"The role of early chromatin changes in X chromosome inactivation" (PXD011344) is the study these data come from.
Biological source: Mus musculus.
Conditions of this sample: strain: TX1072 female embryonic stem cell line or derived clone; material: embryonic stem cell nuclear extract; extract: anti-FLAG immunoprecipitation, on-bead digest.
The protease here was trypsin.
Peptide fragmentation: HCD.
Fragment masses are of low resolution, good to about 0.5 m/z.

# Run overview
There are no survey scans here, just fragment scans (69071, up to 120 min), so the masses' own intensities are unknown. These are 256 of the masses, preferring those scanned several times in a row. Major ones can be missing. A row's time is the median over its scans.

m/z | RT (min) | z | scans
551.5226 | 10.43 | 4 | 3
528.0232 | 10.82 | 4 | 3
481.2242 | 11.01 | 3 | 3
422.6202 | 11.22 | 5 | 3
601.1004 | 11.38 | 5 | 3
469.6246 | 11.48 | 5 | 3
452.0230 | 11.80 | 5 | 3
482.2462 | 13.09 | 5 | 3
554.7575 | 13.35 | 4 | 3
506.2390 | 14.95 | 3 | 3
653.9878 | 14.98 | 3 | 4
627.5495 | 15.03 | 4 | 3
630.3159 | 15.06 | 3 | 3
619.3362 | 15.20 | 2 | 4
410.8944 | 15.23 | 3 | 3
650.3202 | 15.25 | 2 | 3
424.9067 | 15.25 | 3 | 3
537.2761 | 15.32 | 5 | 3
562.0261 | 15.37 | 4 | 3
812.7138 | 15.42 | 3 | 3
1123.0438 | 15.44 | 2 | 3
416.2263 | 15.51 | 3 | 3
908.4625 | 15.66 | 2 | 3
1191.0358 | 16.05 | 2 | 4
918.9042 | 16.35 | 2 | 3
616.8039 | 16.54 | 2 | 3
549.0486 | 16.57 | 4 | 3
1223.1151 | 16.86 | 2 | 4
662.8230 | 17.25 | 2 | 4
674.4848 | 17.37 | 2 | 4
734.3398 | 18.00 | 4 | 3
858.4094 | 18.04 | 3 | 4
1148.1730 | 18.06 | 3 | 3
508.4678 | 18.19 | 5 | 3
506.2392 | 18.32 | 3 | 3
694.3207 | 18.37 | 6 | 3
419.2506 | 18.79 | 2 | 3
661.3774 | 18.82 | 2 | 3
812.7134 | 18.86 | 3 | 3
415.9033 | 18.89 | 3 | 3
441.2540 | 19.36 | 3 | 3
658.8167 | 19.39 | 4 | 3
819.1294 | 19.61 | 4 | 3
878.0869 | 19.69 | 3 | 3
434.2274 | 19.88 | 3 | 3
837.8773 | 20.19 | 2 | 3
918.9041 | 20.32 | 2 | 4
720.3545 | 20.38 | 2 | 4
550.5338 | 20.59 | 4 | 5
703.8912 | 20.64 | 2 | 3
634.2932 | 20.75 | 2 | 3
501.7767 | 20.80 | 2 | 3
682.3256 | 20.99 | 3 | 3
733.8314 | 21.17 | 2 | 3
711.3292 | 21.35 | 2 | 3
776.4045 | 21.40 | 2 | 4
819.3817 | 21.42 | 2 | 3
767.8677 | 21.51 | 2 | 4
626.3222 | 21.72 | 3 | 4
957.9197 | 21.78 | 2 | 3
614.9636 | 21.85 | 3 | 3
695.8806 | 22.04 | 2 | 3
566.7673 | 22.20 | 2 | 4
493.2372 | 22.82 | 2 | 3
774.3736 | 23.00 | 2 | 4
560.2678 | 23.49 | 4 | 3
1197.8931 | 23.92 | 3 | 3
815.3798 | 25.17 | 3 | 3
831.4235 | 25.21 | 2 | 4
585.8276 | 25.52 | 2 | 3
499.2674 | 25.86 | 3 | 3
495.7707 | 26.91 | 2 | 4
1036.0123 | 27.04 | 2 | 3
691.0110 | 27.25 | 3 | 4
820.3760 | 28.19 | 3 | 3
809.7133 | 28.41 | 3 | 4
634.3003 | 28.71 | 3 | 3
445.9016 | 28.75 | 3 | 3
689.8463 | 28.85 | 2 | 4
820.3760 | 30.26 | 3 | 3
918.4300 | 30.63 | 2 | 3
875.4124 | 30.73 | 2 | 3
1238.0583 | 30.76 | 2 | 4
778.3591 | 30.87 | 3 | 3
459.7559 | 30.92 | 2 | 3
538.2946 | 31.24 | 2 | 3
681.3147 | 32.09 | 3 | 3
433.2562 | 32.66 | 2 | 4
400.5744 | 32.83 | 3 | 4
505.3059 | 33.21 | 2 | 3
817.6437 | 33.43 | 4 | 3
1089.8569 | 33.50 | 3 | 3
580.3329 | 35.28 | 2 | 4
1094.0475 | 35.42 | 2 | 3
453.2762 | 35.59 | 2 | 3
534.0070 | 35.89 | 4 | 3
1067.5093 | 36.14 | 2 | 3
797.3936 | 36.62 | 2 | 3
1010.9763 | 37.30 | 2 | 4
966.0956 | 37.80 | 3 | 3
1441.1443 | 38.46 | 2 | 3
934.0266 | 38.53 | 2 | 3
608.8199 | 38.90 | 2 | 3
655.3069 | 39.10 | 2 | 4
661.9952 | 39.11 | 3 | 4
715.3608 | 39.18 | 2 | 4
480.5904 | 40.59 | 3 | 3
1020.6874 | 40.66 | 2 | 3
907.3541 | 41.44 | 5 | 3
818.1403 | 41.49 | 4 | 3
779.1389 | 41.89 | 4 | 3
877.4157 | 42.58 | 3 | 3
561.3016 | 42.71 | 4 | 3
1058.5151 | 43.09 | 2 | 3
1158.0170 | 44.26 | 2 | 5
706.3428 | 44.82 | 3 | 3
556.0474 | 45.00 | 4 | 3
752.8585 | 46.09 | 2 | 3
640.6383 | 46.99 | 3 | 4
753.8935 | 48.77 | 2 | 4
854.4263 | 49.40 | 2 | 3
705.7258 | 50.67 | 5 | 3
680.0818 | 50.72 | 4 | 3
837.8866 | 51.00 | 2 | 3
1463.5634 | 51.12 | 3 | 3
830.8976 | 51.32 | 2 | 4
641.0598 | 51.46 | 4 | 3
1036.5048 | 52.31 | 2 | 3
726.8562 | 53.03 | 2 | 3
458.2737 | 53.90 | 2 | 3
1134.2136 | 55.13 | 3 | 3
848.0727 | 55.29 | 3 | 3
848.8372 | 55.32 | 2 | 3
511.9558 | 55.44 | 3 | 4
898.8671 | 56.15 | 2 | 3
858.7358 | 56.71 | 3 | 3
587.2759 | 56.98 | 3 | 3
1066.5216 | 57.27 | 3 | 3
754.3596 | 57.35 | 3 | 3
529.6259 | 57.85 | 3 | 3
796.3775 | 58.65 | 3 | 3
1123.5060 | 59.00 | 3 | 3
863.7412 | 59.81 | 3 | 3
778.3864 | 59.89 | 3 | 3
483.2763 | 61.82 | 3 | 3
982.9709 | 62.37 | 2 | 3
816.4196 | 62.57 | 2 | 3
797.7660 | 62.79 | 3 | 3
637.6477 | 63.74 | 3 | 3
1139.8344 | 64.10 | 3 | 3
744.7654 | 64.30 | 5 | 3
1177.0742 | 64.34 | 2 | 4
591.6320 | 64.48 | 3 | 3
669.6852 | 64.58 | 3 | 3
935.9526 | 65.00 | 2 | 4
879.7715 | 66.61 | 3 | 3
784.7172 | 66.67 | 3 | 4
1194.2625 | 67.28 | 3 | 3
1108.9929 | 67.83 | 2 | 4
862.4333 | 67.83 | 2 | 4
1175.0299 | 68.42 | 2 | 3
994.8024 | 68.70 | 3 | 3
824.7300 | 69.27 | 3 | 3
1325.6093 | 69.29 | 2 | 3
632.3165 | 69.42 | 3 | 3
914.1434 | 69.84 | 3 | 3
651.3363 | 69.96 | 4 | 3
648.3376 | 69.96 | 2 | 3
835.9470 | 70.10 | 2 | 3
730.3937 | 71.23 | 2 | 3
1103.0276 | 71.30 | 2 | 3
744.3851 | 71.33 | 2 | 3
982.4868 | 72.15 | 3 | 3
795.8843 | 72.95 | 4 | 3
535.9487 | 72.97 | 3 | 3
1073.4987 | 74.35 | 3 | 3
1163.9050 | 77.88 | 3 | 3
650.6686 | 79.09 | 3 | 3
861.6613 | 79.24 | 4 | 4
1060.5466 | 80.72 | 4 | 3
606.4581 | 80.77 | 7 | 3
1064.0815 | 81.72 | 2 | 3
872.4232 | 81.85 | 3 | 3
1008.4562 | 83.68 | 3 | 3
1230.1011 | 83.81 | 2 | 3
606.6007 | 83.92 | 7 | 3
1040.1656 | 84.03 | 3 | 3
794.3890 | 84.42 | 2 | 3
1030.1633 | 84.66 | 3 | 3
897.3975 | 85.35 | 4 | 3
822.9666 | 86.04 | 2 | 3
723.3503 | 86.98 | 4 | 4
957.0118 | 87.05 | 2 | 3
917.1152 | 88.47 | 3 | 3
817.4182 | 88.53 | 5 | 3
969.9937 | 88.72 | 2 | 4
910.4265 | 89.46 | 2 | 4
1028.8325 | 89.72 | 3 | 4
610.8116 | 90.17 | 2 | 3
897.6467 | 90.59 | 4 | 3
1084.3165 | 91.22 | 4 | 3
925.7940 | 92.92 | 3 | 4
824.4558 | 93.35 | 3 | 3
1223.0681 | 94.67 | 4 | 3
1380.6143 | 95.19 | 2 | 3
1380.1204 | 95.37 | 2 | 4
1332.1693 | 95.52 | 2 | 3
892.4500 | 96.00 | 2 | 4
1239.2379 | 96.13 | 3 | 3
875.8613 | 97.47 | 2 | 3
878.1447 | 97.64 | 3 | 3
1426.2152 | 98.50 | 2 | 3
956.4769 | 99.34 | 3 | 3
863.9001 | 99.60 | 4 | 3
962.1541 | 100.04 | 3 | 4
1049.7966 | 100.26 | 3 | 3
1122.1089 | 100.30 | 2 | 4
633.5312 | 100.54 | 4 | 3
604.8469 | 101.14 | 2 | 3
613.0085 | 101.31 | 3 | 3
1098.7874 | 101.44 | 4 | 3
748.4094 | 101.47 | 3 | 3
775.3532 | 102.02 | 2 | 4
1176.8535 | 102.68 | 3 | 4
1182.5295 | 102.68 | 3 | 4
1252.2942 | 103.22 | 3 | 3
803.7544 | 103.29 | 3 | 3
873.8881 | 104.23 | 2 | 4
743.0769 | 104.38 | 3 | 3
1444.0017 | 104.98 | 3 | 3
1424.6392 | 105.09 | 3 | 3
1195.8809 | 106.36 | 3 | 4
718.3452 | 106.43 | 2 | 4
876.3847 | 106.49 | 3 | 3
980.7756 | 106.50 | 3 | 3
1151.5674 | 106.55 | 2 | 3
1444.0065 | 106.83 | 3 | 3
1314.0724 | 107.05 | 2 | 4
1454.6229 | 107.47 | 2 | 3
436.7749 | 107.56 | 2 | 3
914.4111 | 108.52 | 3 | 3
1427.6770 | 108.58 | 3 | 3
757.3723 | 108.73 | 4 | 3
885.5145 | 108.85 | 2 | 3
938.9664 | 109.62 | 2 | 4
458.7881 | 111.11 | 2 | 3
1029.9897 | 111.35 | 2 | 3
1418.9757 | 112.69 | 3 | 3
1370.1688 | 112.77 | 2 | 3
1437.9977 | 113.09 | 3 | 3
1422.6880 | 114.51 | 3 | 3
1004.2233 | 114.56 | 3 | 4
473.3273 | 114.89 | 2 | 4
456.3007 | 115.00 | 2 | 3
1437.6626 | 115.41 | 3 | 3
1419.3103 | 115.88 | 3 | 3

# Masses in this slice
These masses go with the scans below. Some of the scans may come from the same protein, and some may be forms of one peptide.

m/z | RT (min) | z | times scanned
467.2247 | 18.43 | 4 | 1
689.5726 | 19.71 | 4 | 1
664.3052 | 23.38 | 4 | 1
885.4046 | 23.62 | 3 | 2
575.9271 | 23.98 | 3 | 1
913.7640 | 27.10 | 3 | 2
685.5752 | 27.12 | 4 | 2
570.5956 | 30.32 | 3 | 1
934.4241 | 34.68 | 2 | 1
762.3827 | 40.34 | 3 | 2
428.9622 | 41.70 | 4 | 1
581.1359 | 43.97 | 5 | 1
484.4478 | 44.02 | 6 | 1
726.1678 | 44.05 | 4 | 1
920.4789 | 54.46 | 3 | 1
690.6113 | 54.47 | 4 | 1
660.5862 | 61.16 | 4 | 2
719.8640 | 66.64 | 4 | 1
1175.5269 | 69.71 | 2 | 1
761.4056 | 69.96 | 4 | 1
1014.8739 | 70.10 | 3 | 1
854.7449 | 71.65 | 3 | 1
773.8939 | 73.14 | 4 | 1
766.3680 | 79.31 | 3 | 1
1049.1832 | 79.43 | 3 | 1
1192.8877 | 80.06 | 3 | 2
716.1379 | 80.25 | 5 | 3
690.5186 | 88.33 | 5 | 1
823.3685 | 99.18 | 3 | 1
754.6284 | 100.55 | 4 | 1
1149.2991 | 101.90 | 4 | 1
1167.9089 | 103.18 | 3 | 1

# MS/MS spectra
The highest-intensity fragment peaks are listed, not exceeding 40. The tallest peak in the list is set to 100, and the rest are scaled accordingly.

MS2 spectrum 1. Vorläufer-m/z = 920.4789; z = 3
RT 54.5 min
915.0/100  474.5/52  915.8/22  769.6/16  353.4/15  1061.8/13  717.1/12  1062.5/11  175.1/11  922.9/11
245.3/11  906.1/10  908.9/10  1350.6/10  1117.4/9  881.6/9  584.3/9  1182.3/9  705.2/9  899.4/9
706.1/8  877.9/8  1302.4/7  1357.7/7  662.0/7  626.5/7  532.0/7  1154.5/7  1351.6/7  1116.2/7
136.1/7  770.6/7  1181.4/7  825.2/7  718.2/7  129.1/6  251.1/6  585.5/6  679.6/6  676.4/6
Best candidate: KIRELETQISELQEDLESERASR 99%
Fragment assignments:
175.1: y1+
245.3: y4++ or y2-NH3+
353.4: y6++
474.5: y8++
532.0: y9++
705.2: y6+
717.1: y12++
769.6: b6+
770.6: b6+ isotope
825.2: y14++
877.9: y22+++
881.6: y15++
1062.5: y9+
1117.4: y19++

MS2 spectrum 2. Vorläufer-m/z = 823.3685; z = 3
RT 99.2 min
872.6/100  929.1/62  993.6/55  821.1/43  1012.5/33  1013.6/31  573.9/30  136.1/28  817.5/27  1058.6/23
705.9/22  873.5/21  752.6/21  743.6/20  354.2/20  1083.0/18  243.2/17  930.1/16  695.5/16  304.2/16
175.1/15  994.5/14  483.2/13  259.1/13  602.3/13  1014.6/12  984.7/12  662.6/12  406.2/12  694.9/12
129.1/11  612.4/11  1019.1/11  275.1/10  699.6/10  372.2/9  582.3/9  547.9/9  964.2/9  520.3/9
Best candidate: [-17.0265]-QELEEICHDLEARVEEEEER 99%
Fragment assignments:
175.1: y1+
304.2: y2+
354.2: b3+
483.2: b4+
547.9: y13+++
573.9: y9++
582.3: y14+++
612.4: b5+
694.9: y11++
705.9: y17+++
743.6: y18+++ or y12-H2O++
752.6: y12++
817.5: parent-H2O+++
821.1: y13++
872.6: y14++
929.1: y15++
984.7: y16-H2O++
993.6: y16++
1083.0: b18++

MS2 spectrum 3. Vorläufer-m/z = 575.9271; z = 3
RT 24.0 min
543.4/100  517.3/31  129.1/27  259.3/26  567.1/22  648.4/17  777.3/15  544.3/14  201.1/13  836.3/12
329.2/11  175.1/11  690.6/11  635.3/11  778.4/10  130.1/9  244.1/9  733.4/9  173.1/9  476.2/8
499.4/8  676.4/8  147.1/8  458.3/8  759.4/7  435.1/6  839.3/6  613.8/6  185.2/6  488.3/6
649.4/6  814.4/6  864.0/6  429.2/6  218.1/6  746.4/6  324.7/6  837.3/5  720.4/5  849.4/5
Best candidate: KM[+15.9949]EDGVGCLETAEEAK 99%
Fragment assignments:
129.1: y1-H2O+
147.1: y1+
201.1: y2-NH3+
218.1: y2+
259.3: b2-NH3+
324.7: y6++
329.2: y3-H2O+
458.3: y4-H2O+
476.2: y4+
488.3: y9-H2O++
648.4: y6+
649.4: y6+ isotope
676.4: b6+
690.6: b13++
733.4: b7+
759.4: y7-H2O+
777.3: y7+
836.3: b8+
837.3: b8+ isotope

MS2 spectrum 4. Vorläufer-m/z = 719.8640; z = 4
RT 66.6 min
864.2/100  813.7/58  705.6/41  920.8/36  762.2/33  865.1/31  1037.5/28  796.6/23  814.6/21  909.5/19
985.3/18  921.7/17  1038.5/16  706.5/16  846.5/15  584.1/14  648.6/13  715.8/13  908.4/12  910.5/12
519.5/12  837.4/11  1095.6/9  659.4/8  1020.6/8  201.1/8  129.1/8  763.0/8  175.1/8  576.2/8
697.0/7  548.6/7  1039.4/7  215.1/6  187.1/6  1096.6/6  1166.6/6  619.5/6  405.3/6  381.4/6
Best candidate: FSKVEDMAELTCLNEASVLHNLKER 99%
Fragment assignments:
175.1: y1+
519.5: b9++
548.6: y9++
584.1: y10++
648.6: y11++
659.4: y5+
705.6: y12++
762.2: y13++
796.6: y6+
813.7: y14++
837.4: b7+
864.2: y15++
908.4: b8+
909.5: y7+
910.5: y7+ isotope
920.8: y16++
985.3: y17++
1020.6: y18++
1037.5: b9+
1038.5: b9+ isotope
1095.6: y9+
1096.6: y9+ isotope

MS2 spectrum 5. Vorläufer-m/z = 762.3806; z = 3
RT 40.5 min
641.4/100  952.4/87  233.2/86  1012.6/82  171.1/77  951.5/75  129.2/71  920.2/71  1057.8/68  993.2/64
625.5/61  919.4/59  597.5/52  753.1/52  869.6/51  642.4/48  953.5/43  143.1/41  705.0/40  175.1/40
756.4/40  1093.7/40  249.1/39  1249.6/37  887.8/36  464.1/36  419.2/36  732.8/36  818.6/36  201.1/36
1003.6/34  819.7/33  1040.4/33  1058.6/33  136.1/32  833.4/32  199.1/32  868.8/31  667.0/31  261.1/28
Best candidate: VAEFTTN[+0.9840]LMEEEEKSKSLAK 40% or VAEFTTNLMEEEEKSKSLAK at M+1 10%
The 1 Da shift has two readings: isotope or deamidation.
Fragment assignments under the best match:
129.2: y1-H2O+
143.1: a2+
171.1: b2+
705.0: y12++
756.4: parent-H2O+++
869.6: y15++
920.2: y16++
1093.7: y19++

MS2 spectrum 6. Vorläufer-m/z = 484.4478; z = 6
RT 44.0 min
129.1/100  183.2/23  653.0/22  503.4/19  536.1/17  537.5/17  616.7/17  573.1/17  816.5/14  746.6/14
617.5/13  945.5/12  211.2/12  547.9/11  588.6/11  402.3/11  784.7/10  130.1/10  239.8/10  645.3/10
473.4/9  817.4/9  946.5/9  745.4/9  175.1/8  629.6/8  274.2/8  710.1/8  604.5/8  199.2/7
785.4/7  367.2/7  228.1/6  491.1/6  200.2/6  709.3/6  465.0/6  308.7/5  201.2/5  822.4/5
Best candidate: VKPLLNSIRHEDELLAKEAELTKVR 99%
Fragment assignments:
175.1: y1+
211.2: b2-NH3+
228.1: b2+
274.2: y2+
308.7: y5++
402.3: y3+
473.4: y8++
503.4: y4+
537.5: y9++
573.1: y10++
629.6: y11++
745.4: y6+
746.6: y19+++
784.7: y20+++
816.5: y7+
817.4: y7+ isotope
822.4: y21+++
945.5: y8+
946.5: y8+ isotope

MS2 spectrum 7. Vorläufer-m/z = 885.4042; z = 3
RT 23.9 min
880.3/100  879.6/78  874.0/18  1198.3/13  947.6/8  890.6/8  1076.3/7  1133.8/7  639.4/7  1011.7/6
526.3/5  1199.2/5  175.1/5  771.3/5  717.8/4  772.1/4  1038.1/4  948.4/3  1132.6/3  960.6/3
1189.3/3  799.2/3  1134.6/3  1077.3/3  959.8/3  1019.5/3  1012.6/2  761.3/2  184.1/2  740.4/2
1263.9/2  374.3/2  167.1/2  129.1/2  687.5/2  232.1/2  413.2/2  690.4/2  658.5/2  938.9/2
Best candidate: QMEDEKNSFREQLEEEEEAKR 99%
Fragment assignments:
175.1: y1+
232.1: a2+
374.3: y3+
799.2: y19+++
874.0: b14-H2O++
879.6: parent-H2O+++
947.6: b15++ or y15++
1011.7: y16++
1019.5: y8+
1132.6: y9+
1133.8: y18++
1198.3: y19++
1263.9: y20++

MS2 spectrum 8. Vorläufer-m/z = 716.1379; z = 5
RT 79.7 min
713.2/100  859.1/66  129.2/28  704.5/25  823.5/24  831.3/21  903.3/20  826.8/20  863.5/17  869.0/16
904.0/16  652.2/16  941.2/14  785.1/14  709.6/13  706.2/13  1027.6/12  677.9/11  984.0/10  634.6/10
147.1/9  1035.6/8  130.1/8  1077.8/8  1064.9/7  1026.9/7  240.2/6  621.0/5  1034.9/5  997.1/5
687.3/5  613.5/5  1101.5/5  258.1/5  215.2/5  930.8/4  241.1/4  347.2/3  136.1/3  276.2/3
Best candidate: KQELEEICHDLEARVEEEEERCQYLQAEK 99%
Fragment assignments:
129.2: b2++ or y1-H2O+
136.1: Imm-Y
147.1: y1+
240.2: b2-NH3+
258.1: y2-H2O+
276.2: y2+
347.2: y3+
613.5: b10++
634.6: y10++
785.1: y19+++
869.0: y21+++
903.3: y22+++
984.0: y24+++
1034.9: b25+++

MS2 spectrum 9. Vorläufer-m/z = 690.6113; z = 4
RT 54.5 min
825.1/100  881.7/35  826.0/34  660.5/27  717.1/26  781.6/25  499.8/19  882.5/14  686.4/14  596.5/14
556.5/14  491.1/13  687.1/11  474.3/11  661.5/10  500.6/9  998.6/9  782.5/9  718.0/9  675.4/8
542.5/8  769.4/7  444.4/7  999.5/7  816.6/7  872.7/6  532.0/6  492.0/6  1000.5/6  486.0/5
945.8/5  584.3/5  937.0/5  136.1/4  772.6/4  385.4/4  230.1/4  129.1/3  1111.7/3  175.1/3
The same neutral mass as scan 1, in a different charge state and at about the same time. Shared peaks include that scan's b6+, y1+, y8++, y9++, y12++, y14++ and y15++.
Best candidate: KIRELETQISELQEDLESERASR 99%
Fragment assignments:
175.1: y1+
385.4: b6++
474.3: y8++
499.8: b8++
532.0: y9++
556.5: b9++
596.5: y10++
660.5: y11++
686.4: parent-H2O++++
717.1: y12++
769.4: b6+
781.6: y13++
825.1: y14++
881.7: y15++
945.8: y16++
998.6: b8+
999.5: b8+ isotope
1111.7: b9+

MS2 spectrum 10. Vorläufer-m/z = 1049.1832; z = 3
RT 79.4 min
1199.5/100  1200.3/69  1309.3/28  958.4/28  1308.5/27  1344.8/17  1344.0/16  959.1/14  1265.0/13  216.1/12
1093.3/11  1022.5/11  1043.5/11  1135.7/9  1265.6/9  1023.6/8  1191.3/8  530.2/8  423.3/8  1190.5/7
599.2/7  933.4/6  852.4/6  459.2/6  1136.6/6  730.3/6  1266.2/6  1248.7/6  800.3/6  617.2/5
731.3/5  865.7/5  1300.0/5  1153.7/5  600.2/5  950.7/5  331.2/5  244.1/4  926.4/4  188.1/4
Best candidate: NTDQASMPDNTAAQKVSHLLGINVTDFTR at M+1 45% or NTDQASMPDNTAAQ[+0.9840]KVSHLLGINVTDFTR 25% or NTDQASMPDN[+0.9840]TAAQKVSHLLGINVTDFTR 10%
Fragment assignments under the best match:
188.1: a2+
216.1: b2+
331.2: b3+
423.3: y3+
459.2: b4+
530.2: b5+
599.2: b6-H2O+
617.2: b6+
730.3: b7-H2O+
852.4: y7+
1022.5: y9+
1023.6: y9+ isotope
1093.3: y20++
1135.7: y10+
1136.6: y10+ isotope
1199.5: y22++
1248.7: y11+
1265.0: y23++
1308.5: y24++
1344.0: y25++

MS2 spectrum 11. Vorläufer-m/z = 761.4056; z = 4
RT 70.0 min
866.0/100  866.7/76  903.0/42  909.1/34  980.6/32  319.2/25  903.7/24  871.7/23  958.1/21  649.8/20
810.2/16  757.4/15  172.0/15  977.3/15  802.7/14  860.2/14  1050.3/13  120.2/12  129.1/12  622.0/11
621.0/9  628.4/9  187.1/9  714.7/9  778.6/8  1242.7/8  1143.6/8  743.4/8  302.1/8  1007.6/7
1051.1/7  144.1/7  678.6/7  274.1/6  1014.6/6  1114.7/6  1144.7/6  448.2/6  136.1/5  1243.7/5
Best candidate: NGFEPASLKEEVGEEAIVELVENGKKVK 99%
Fragment assignments:
120.2: Imm-F
129.1: y1-H2O+
144.1: a2+
172.0: b2+
302.1: b3-NH3+
319.2: b3+
448.2: b4+
622.0: y11++
678.6: y12++
743.4: y20+++
778.6: y14++
802.7: y7+
810.2: y22+++
866.0: y24+++
871.7: y16++
903.0: y25-H2O+++
909.1: y25+++
958.1: y26+++
1014.6: y9+
1050.3: y19++
1143.6: y10+
1144.7: y10+ isotope
1242.7: y11+ or b23++

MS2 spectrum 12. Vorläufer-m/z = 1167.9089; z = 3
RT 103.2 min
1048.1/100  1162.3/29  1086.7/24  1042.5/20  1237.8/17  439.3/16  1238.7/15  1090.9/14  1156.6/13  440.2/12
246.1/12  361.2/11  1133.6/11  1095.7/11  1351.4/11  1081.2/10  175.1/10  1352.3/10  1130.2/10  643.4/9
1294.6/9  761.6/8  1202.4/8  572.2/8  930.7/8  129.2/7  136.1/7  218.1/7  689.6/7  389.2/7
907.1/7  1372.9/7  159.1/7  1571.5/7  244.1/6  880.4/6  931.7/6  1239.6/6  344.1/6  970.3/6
Best candidate: NMDPLNDNIATLLHQSSDKFVSELWKDVDR at M+1 75% or NMDPLNDNIATLLHQ[+0.9840]SSDKFVSELWKDVDR 10%
The 1 Da shift has two readings: isotope or deamidation.
Fragment assignments under the best match:
159.1: Imm-W
175.1: y1+
218.1: a2+
246.1: b2+
344.1: b3-NH3+
361.2: b3+
389.2: y3+
761.6: y12++
880.4: b16-H2O++
970.3: y16++
1042.5: y8-H2O+
1202.4: y20++
1237.8: y21++
1294.6: b12-H2O+ or y22++
1351.4: y23++

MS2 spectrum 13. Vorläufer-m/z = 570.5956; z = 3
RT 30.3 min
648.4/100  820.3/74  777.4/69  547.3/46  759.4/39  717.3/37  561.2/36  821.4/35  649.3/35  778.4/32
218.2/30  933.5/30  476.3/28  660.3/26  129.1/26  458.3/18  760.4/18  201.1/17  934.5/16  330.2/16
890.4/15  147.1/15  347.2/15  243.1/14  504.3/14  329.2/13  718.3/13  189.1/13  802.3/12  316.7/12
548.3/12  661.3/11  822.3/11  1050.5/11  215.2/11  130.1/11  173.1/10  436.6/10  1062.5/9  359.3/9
Against scan 3, this peptide measures about 15.99 Da lighter. Recurring here: scan 3's y1+, y2+, y4+, y6+ and y7+. Moved by the same mass: scan 3's b6+ to 660.3, b7+ to 717.3, b8+ to 820.3.
Best candidate: KMEDGVGCLETAEEAK 99%
Fragment assignments:
129.1: y1-H2O+
147.1: y1+
201.1: y2-NH3+
218.2: y2+
243.1: b2-NH3+
329.2: y3-H2O+
347.2: y3+
359.3: b7++
458.3: y4-H2O+ or b9-H2O++
476.3: y4+
504.3: b4+
547.3: y5+
548.3: y5+ isotope
561.2: b5+
648.4: y6+
649.3: y6+ isotope
660.3: b6+
717.3: b7+
718.3: b7+ isotope
759.4: y7-H2O+
777.4: y7+
778.4: y7+ isotope
802.3: b8-H2O+
820.3: b8+
821.4: b8+ isotope
890.4: y8+
933.5: b9+
934.5: b9+ isotope
1050.5: y10+
1062.5: b10+

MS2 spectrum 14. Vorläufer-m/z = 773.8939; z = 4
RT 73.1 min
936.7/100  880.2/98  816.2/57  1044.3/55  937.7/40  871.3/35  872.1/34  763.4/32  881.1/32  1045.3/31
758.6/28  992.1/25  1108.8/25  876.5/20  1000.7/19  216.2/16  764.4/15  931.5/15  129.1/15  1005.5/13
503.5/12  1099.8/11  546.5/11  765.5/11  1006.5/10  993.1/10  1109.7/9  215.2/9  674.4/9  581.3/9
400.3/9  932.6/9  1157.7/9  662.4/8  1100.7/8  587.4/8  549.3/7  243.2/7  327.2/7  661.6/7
Best candidate: LTKDFSALESQLQDTQELLQEENRQK at M+1 70%
Fragment assignments:
129.1: y1-H2O+
215.2: b2+
216.2: y3++
503.5: b9++
587.4: b5-H2O+
674.4: y5+
758.6: y12++
763.4: b7+
764.4: b7+ isotope
816.2: y13++
876.5: b8+
880.2: y14++
931.5: y7+
932.6: y7+ isotope
936.7: y15++
1000.7: y16++
1005.5: b9+
1006.5: b9+ isotope
1044.3: y17++
1108.8: y18++
1157.7: y9+

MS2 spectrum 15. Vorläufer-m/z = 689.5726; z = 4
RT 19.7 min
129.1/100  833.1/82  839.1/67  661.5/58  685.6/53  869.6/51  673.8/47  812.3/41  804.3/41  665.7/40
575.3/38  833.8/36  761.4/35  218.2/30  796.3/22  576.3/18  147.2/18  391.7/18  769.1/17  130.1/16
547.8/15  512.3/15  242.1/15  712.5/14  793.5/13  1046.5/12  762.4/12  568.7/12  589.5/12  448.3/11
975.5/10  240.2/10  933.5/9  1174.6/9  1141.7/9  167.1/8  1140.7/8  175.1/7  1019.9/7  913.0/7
Best candidate: LKQM[+15.9949]EDEKNSFREQLEEEEEAK 90%
Fragment assignments:
129.1: y1-H2O+
147.2: y1+
218.2: y2+
242.1: b2+
665.7: y16+++
761.4: b6+
762.4: b6+ isotope
769.1: y12++
796.3: y19+++
812.3: y13++
839.1: y20+++
869.6: y14++
933.5: y15++
1046.5: y17-H2O++
1140.7: b18++

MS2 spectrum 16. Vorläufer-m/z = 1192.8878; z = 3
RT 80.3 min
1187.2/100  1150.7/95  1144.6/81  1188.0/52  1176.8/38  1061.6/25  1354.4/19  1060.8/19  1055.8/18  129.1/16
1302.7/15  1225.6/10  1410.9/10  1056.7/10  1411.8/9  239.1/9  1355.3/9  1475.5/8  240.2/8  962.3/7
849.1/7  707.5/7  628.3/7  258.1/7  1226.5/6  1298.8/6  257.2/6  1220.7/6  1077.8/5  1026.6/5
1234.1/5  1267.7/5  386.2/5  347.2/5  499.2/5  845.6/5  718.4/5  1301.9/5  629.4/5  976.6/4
Best candidate: KQELEEICHDLEARVEEEEERCQYLQAEK 99%
Fragment assignments:
129.1: b2++ or y1-H2O+
239.1: b2-H2O+
257.2: b2+
258.1: y2-H2O+
347.2: y3+
386.2: b3+
499.2: b4+
628.3: b5+
962.3: b16++
1026.6: b17++
1055.8: y17++
1077.8: b26+++
1144.6: b28+++
1176.8: y19++
1187.2: parent-H2O+++
1225.6: b10+
1226.5: b10+ isotope
1234.1: y20++
1267.7: y10+
1302.7: y21++
1354.4: y22++
1410.9: y23++
1475.5: y24++

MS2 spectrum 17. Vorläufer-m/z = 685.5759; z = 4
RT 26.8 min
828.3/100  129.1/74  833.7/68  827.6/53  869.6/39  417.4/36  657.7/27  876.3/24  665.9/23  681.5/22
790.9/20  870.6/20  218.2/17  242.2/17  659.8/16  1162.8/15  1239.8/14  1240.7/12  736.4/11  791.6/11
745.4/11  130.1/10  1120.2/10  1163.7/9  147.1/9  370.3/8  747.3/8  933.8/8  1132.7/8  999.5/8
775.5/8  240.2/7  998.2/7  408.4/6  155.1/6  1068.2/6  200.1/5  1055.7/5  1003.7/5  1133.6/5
Relative to scan 15, the neutral mass is about 15.99 Da lighter. Shared peaks include that scan's b2+, y1+, y2+, y14++, y15++ and y16+++. Shifted by that mass, divided by the ion's charge: that scan's b6+ to 745.4, b18++ to 1132.7, y19+++ to 790.9, y20+++ to 833.7.
Best candidate: LKQMEDEKNSFREQLEEEEEAK 99%
Fragment assignments:
129.1: y1-H2O+
147.1: y1+
200.1: y2-H2O+
218.2: y2+
242.2: b2+
370.3: b3+
659.8: y16-H2O+++
665.9: y16+++
681.5: parent-H2O++++
745.4: b6+
747.3: y18+++
790.9: y19+++
827.6: y20-H2O+++
833.7: y20+++
869.6: y14++
876.3: y21+++
933.8: y15++
998.2: y16++
1003.7: b16++
1055.7: y17++
1068.2: b17++
1120.2: y18++
1132.7: b18++

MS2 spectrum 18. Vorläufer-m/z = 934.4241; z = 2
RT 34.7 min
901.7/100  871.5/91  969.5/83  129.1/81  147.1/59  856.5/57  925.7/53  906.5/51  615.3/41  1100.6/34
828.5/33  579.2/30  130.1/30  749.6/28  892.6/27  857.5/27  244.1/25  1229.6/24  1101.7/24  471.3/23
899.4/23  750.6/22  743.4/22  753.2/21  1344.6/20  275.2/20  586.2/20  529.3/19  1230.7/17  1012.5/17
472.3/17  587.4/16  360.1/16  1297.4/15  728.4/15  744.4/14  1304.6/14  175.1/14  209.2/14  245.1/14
Best candidate: KLEEDQIIMEDQNC[+31.9898]K 80%
Fragment assignments:
129.1: y1-H2O+
147.1: y1+
615.3: b5+
743.4: b6+
749.6: y12++
856.5: b7+
857.5: b7+ isotope
899.4: y7+
925.7: parent-H2O++
969.5: b8+
1012.5: y8+
1100.6: b9+
1101.7: b9+ isotope
1229.6: b10+
1230.7: b10+ isotope
1344.6: b11+

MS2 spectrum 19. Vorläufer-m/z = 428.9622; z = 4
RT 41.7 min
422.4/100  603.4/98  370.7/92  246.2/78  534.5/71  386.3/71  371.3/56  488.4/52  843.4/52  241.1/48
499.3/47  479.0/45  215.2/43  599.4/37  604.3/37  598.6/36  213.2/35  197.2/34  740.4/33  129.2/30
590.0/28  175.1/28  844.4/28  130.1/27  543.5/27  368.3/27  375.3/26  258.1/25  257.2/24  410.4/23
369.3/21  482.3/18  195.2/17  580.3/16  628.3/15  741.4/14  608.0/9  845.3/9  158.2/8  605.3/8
Relative to scan 16, the neutral mass is about 1863.82 Da lighter. Recurring here: scan 16's b2+, b3+, b4+ and b5+. Moved by the same mass, divided by the ion's charge: that scan's y22++ to 422.4 (y7++ here), y23++ to 479.0 (y8++ here), y24++ to 543.5 (y9++ here).
Best candidate: KQELEEICHDLEAR 99%
Fragment assignments:
129.2: b2++
158.2: y1-NH3+
175.1: y1+
246.2: y2+
257.2: b2+
368.3: b3-H2O+
375.3: y3+
386.3: b3+
422.4: y7++
479.0: y8++
482.3: b4-NH3+
488.4: y4+
499.3: b4+
543.5: y9++
603.4: y5+
604.3: y5+ isotope
608.0: y10++
628.3: b5+
740.4: y6+
741.4: y6+ isotope
843.4: y7+
844.4: y7+ isotope

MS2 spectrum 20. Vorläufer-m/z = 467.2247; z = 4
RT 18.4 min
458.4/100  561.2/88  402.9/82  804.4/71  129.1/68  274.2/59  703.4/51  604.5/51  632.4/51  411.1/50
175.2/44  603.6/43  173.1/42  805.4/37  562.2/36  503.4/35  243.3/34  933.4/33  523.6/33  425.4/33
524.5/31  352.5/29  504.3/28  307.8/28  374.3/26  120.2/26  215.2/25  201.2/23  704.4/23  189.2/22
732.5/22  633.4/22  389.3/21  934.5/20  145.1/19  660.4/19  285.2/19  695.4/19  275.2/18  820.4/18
Relative to scan 13, this peptide measures about 156.10 Da heavier. The peaks in common include scan 13's b5+, b6+ and b8+. Shifted by that mass: scan 13's y2+ to 374.3 (y3+ here), y3+ to 503.4 (y4+ here), y4+ to 632.4 (y5+ here), y5+ to 703.4 (y6+ here), y6+ to 804.4 (y7+ here).
Best candidate: KMEDGVGCLETAEEAKR 99%
Fragment assignments:
175.2: y1+
285.2: y2-H2O+
352.5: y6++
374.3: y3+
389.3: b3+
402.9: y7++ or y11+++
411.1: b8++
458.4: b9-H2O++ or y8-H2O++
503.4: y4+
561.2: b5+
562.2: b5+ isotope
603.6: y11++
632.4: y5+
633.4: y5+ isotope
660.4: b6+
703.4: y6+
704.4: y6+ isotope
804.4: y7+
805.4: y7+ isotope
820.4: b8+
933.4: b9+ or y8+

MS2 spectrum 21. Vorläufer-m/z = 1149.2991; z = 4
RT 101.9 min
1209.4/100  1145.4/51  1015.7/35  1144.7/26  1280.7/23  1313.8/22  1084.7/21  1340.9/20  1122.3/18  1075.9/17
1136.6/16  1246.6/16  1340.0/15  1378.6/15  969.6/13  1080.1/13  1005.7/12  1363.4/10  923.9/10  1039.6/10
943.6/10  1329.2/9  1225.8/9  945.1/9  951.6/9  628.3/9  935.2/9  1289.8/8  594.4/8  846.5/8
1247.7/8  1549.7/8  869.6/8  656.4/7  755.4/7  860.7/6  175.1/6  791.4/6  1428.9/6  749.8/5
Best candidate: FLSNGHVTIPGQQDKDMFQETMEAMRIMGIPEDEQMGLLR at M+1 85%
Fragment assignments:
175.1: y1+
594.4: y10++
628.3: a6+
656.4: b6+
755.4: b7+
846.5: y7+
869.6: b16++
935.2: b17++
943.6: y8-H2O+
945.1: y16++
951.6: b9-H2O+
969.6: b9+
1136.6: b30+++ or b20++
1144.7: parent-H2O++++
1209.4: y31+++
1225.8: y21++
1246.6: y32+++
1280.7: y22-H2O++ or y33+++
1289.8: y22++
1363.4: y23++
1428.9: y24++

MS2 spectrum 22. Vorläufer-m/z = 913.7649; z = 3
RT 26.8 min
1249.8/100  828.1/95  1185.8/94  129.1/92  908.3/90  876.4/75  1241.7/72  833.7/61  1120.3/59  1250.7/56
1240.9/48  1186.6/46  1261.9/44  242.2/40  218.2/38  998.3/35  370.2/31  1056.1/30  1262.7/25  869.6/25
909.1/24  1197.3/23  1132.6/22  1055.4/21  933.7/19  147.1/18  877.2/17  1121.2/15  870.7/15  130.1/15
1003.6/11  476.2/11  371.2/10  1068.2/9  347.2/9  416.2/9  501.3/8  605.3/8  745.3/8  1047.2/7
Same neutral mass as scan 17, in a different charge state and at about the same time. Shared peaks include that scan's y2+, y14++, y15++, y16++, y17++, y18++, y20+++ and y21+++.
Best candidate: LKQMEDEKNSFREQLEEEEEAK 99%
Fragment assignments:
129.1: y1-H2O+
147.1: y1+
218.2: y2+
242.2: b2+
347.2: y3+
370.2: b3+
371.2: b3+ isotope
476.2: y4+
501.3: b4+
605.3: y5+
745.3: b6+
833.7: y20+++
869.6: y14++
876.4: y21+++
933.7: y15++
998.3: y16++
1003.6: b16++
1055.4: y17++
1068.2: b17++
1120.3: y18++
1132.6: b18++
1185.8: y19++
1197.3: b19++
1249.8: y20++
1261.9: b20++

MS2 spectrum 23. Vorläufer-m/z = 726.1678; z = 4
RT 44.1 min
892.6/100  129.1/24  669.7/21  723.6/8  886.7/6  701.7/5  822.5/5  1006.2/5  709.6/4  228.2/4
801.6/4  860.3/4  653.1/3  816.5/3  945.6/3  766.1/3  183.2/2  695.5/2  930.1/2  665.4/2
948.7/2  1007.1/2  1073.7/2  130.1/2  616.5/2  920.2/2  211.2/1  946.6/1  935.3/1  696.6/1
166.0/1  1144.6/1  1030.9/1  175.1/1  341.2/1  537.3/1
Same neutral mass as scan 6, at another charge and at about the same time. Shared peaks include that scan's b2+, y7+ and y8+.
Best candidate: VKPLLNSIRHEDELLAKEAELTKVR 98%
Fragment assignments:
228.2: b2+
616.5: y5+
665.4: b6+
816.5: y7+
892.6: y23+++
945.6: y8+
946.6: y8+ isotope
1073.7: y9+

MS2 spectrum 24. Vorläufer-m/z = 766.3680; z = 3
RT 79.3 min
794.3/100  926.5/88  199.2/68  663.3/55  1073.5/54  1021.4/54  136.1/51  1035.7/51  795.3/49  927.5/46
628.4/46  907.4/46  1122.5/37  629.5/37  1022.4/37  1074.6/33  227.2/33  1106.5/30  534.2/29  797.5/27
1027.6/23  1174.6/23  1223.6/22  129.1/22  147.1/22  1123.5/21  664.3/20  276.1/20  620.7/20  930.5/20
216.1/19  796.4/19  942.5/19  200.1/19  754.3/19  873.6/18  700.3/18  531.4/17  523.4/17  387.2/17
Best candidate: LLEDRVAEFTTN[+0.9840]LMEEEEK 70% or LLEDR[+0.9840]VAEFTTNLMEEEEK 10% or LLEDRVAEFTTNLMEEEEK at M+1 10%
Fragment assignments under the best match:
129.1: y1-H2O+
147.1: y1+
199.2: a2+
227.2: b2+
276.1: y2+
387.2: y3-H2O+
534.2: y4+
663.3: y5+
664.3: y5+ isotope
794.3: y6+
795.3: y6+ isotope
797.5: b7+
873.6: b15-H2O++
907.4: y7+
926.5: b8+
927.5: b8+ isotope
1022.4: y8+
1035.7: y17++
1073.5: b9+
1074.6: b9+ isotope
1174.6: b10+

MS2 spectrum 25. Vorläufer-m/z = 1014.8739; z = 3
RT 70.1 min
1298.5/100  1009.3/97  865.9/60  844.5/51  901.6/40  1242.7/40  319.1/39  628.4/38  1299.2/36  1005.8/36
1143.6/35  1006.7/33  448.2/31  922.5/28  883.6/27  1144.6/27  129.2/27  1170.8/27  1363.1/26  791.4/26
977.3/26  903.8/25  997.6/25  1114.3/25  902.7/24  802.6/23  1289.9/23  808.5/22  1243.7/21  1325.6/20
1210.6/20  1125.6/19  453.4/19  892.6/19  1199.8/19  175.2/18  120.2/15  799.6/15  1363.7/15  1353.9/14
The same neutral mass as scan 11, at another charge and at about the same time. The peaks in common include scan 11's b3+, b4+, y7+, y10+ and y24+++.
Best candidate: NGFEPASLKEEVGEEAIVELVENGKKVK 90%
Fragment assignments:
120.2: Imm-F
129.2: y1-H2O+
319.1: b3+
448.2: b4+
802.6: y7+
844.5: b16++
865.9: y24+++
883.6: y8-H2O+
901.6: y8+
902.7: y8+ isotope
997.6: y9-NH3+
1114.3: y20++
1125.6: y10-H2O+
1143.6: y10+
1144.6: y10+ isotope
1170.8: y21++
1242.7: y11+
1243.7: y11+ isotope
1298.5: y24++
1353.9: y25-H2O++
1363.1: y25++

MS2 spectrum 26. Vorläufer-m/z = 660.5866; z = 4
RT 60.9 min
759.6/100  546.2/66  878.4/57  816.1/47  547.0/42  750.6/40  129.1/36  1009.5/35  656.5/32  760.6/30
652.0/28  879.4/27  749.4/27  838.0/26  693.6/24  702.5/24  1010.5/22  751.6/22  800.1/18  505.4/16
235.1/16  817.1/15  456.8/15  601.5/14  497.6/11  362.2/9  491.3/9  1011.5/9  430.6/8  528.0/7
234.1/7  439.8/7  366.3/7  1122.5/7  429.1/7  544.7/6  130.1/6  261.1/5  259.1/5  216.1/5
Best candidate: KLLEDRVAEFTTNLMEEEEKSK 99%
Fragment assignments:
129.1: y1-H2O+
216.1: y2-H2O+
234.1: y2+
362.2: y3+
439.8: y7++
491.3: y4+
505.4: y8++
528.0: b9++
601.5: b10++
652.0: b11++
656.5: parent-H2O++++
693.6: b12-H2O++
702.5: b12++
749.4: y6+
750.6: b13-H2O++
759.6: b13++
800.1: y20+++
816.1: b14++
838.0: y21+++
878.4: y7+
879.4: y7+ isotope
1009.5: y8+
1122.5: y9+

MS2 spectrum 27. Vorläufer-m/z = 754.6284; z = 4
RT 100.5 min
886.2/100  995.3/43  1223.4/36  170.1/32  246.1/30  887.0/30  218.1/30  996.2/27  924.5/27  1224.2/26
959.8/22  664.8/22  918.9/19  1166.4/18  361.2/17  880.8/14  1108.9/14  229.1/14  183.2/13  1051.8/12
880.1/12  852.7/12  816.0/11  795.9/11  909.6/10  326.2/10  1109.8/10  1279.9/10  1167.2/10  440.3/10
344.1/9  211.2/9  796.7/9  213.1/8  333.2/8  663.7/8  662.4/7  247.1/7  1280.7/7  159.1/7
Best candidate: NMDPLNDNIATLLHQSSDKFVSELWK 99%
Fragment assignments:
159.1: Imm-W
218.1: a2+
229.1: b2-NH3+
246.1: b2+
344.1: b3-NH3+
361.2: b3+
440.3: b4-H2O+
662.4: y5+
795.9: y13++
816.0: y21+++
852.7: y14++
886.2: y23+++
959.8: y16++
995.3: y17++
1051.8: y18++
1108.9: y19++
1166.4: y20++
1223.4: y21++
1279.9: y22++

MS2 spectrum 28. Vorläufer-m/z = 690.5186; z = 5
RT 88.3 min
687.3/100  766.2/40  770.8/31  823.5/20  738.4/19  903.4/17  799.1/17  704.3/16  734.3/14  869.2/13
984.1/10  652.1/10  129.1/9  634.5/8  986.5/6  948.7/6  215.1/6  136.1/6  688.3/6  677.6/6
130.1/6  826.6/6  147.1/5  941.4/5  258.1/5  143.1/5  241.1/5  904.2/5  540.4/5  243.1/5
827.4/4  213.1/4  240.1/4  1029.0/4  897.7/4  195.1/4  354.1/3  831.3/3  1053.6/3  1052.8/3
Against scan 8, this peptide measures about 128.10 Da lighter. Shared peaks include scan 8's y1+, y10++, y21+++, y22+++ and y24+++.
Best candidate: QELEEICHDLEARVEEEEERCQYLQAEK 90%
Fragment assignments:
129.1: y1-H2O+
136.1: Imm-Y
147.1: y1+
240.1: b2-H2O+
241.1: b2-NH3+
354.1: b3-NH3+
634.5: y10++
687.3: parent-H2O^5
704.3: y17+++
734.3: y6-NH3+
823.5: y20+++ or b20+++
869.2: y21+++
903.4: y22+++
984.1: y24+++

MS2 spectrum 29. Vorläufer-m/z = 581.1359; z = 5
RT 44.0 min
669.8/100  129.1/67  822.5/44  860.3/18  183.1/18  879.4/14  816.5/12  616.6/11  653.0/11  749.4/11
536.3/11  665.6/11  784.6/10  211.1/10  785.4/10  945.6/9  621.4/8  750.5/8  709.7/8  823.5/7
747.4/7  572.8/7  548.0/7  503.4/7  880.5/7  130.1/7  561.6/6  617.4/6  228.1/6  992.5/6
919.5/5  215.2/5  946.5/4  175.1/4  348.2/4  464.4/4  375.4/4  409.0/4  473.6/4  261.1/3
The same neutral mass as scan 6, in a different charge state and at about the same time. Shared peaks include scan 6's y1+, y4+, y7+, y8+, y8++, y10++, y20+++ and y21+++.
Best candidate: VKPLLNSIRHEDELLAKEAELTKVR 99%
Fragment assignments:
175.1: y1+
211.1: b2-NH3+
228.1: b2+
409.0: y7++
473.6: y8++
503.4: y4+
572.8: y10++
616.6: y5+
617.4: y5+ isotope
665.6: b6+
784.6: y20+++
816.5: y7+
822.5: y21+++
860.3: y22+++
879.4: b15++
945.6: y8+
946.5: y8+ isotope

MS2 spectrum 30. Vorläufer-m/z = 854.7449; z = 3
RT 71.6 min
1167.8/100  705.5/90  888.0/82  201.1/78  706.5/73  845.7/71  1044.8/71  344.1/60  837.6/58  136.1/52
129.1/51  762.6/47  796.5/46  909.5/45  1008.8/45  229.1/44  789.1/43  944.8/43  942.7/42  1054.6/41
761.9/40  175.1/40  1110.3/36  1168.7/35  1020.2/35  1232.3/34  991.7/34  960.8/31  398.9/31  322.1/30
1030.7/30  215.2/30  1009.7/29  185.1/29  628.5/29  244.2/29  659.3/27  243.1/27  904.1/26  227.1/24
Relative to scan 4, the neutral mass is about 314.21 Da lighter. Recurring here: scan 4's y1+, y5+, y6+, y7+, y12++ and y13++.
Best candidate: VEDMAELTC[+47.9847]LNEASVLHNLKER 90%
Fragment assignments:
175.1: y1+
201.1: a2+
229.1: b2+
344.1: b3+
398.9: y6++
659.3: y5+
705.5: y12++
761.9: y13++
796.5: y6+
837.6: y14++
888.0: y15++
909.5: y7+
944.8: y16++
1044.8: y18++
1110.3: y19++
1167.8: y20++
1232.3: y21++

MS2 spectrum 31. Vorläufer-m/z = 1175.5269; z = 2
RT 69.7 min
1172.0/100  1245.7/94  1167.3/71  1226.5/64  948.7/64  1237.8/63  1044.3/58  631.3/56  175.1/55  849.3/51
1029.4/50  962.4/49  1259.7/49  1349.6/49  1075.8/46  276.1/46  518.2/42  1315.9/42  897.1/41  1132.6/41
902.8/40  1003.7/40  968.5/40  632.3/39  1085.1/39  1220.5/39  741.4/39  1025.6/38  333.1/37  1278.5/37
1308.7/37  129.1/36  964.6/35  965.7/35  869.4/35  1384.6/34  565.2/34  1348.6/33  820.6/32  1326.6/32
Best candidate: M[+15.9949]QQNIQELEEQLEEEESAR at M+1 50% or M[+15.9949]QQNIQELEEQ[+0.9840]LEEEESAR 35%
The 1 Da shift has two readings: isotope or deamidation.
Fragment assignments under the best match:
175.1: y1+
276.1: b2+
333.1: y3+
518.2: b4+
631.3: b5+
741.4: b6-H2O+
849.3: y7+
962.4: y8+
1348.6: y11+

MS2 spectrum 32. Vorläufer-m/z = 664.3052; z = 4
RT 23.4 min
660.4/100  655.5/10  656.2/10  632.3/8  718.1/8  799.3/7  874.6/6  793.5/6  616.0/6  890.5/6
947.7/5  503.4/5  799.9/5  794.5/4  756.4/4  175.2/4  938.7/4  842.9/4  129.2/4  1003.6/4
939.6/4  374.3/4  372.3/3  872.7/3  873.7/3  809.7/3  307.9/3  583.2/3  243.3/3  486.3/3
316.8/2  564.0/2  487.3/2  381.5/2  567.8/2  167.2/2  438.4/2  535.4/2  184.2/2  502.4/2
Best candidate: QMEDEKNSFREQLEEEEEAKR 99%
Fragment assignments:
175.2: y1+
316.8: y5++
374.3: y3+
438.4: b7++
503.4: y4+
632.3: y5+

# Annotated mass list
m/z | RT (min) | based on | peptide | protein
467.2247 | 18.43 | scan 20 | KMEDGVGCLETAEEAKR | Myh9
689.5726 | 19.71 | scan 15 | LKQM[+15.9949]EDEKNSFREQLEEEEEAK | Myh9
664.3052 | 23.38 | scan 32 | QMEDEKNSFREQLEEEEEAKR | Myh9
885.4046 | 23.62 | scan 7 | QMEDEKNSFREQLEEEEEAKR | Myh9
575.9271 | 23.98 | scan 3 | KM[+15.9949]EDGVGCLETAEEAK | Myh9
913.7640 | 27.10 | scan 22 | LKQMEDEKNSFREQLEEEEEAK | Myh9
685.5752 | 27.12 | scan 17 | LKQMEDEKNSFREQLEEEEEAK | Myh9
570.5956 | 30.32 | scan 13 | KMEDGVGCLETAEEAK | Myh9
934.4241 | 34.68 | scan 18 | KLEEDQIIMEDQNC[+31.9898]K (uncertain) | Myh9, if the peptide is right
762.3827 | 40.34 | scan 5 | VAEFTTN[+0.9840]LMEEEEKSKSLAK (only a guess) | Myh9, if the peptide is right
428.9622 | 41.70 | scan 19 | KQELEEICHDLEAR | Myh9
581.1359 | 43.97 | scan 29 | VKPLLNSIRHEDELLAKEAELTKVR | Myh9
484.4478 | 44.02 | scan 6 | VKPLLNSIRHEDELLAKEAELTKVR | Myh9
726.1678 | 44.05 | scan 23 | VKPLLNSIRHEDELLAKEAELTKVR | Myh9
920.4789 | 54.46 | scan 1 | KIRELETQISELQEDLESERASR | Myh9
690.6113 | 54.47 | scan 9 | KIRELETQISELQEDLESERASR | Myh9
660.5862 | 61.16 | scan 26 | KLLEDRVAEFTTNLMEEEEKSK | Myh9
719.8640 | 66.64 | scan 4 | FSKVEDMAELTCLNEASVLHNLKER | Myh9
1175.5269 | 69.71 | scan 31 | M[+15.9949]QQNIQELEEQLEEEESAR at M+1 (uncertain) | Myh9
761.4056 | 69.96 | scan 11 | NGFEPASLKEEVGEEAIVELVENGKKVK | Myh9
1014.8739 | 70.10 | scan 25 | NGFEPASLKEEVGEEAIVELVENGKKVK | Myh9
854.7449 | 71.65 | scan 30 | VEDMAELTC[+47.9847]LNEASVLHNLKER | Myh9
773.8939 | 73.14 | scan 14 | LTKDFSALESQLQDTQELLQEENRQK at M+1 (uncertain) | Myh9, if the peptide is right
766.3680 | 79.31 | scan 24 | LLEDRVAEFTTN[+0.9840]LMEEEEK (modification uncertain) | Myh9
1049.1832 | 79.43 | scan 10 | NTDQASMPDNTAAQKVSHLLGINVTDFTR at M+1 (modification uncertain) | Myh9
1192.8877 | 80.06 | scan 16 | KQELEEICHDLEARVEEEEERCQYLQAEK | Myh9
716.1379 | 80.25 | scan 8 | KQELEEICHDLEARVEEEEERCQYLQAEK | Myh9
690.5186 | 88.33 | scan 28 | QELEEICHDLEARVEEEEERCQYLQAEK | Myh9
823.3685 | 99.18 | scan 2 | [-17.0265]-QELEEICHDLEARVEEEEER | Myh9
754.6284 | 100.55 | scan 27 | NMDPLNDNIATLLHQSSDKFVSELWK | Myh9
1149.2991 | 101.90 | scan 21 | FLSNGHVTIPGQQDKDMFQETMEAMRIMGIPEDEQMGLLR at M+1 | Myh9
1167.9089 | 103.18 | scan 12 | NMDPLNDNIATLLHQSSDKFVSELWKDVDR at M+1 (uncertain) | Myh9

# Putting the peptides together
- Scans 1, 2, 3, 4, 6, 7, 8, 9, 10, 11, 12, 13, 15, 16, 17, 19, 20, 21, 22, 23, 24, 25, 26, 27, 28, 29, 30, 31 and 32: 20 peptides of Myosin-9 (Myh9, Q8VDD5). These scans cover residues 39-66, 80-104, 302-341, 359-387, 588-617, 834-858, 910-938, 941-959, 995-1016, 1105-1127, 1331-1353 and 1372-1388 of its 1960 residues. Scans 5, 14 and 18 may belong here too.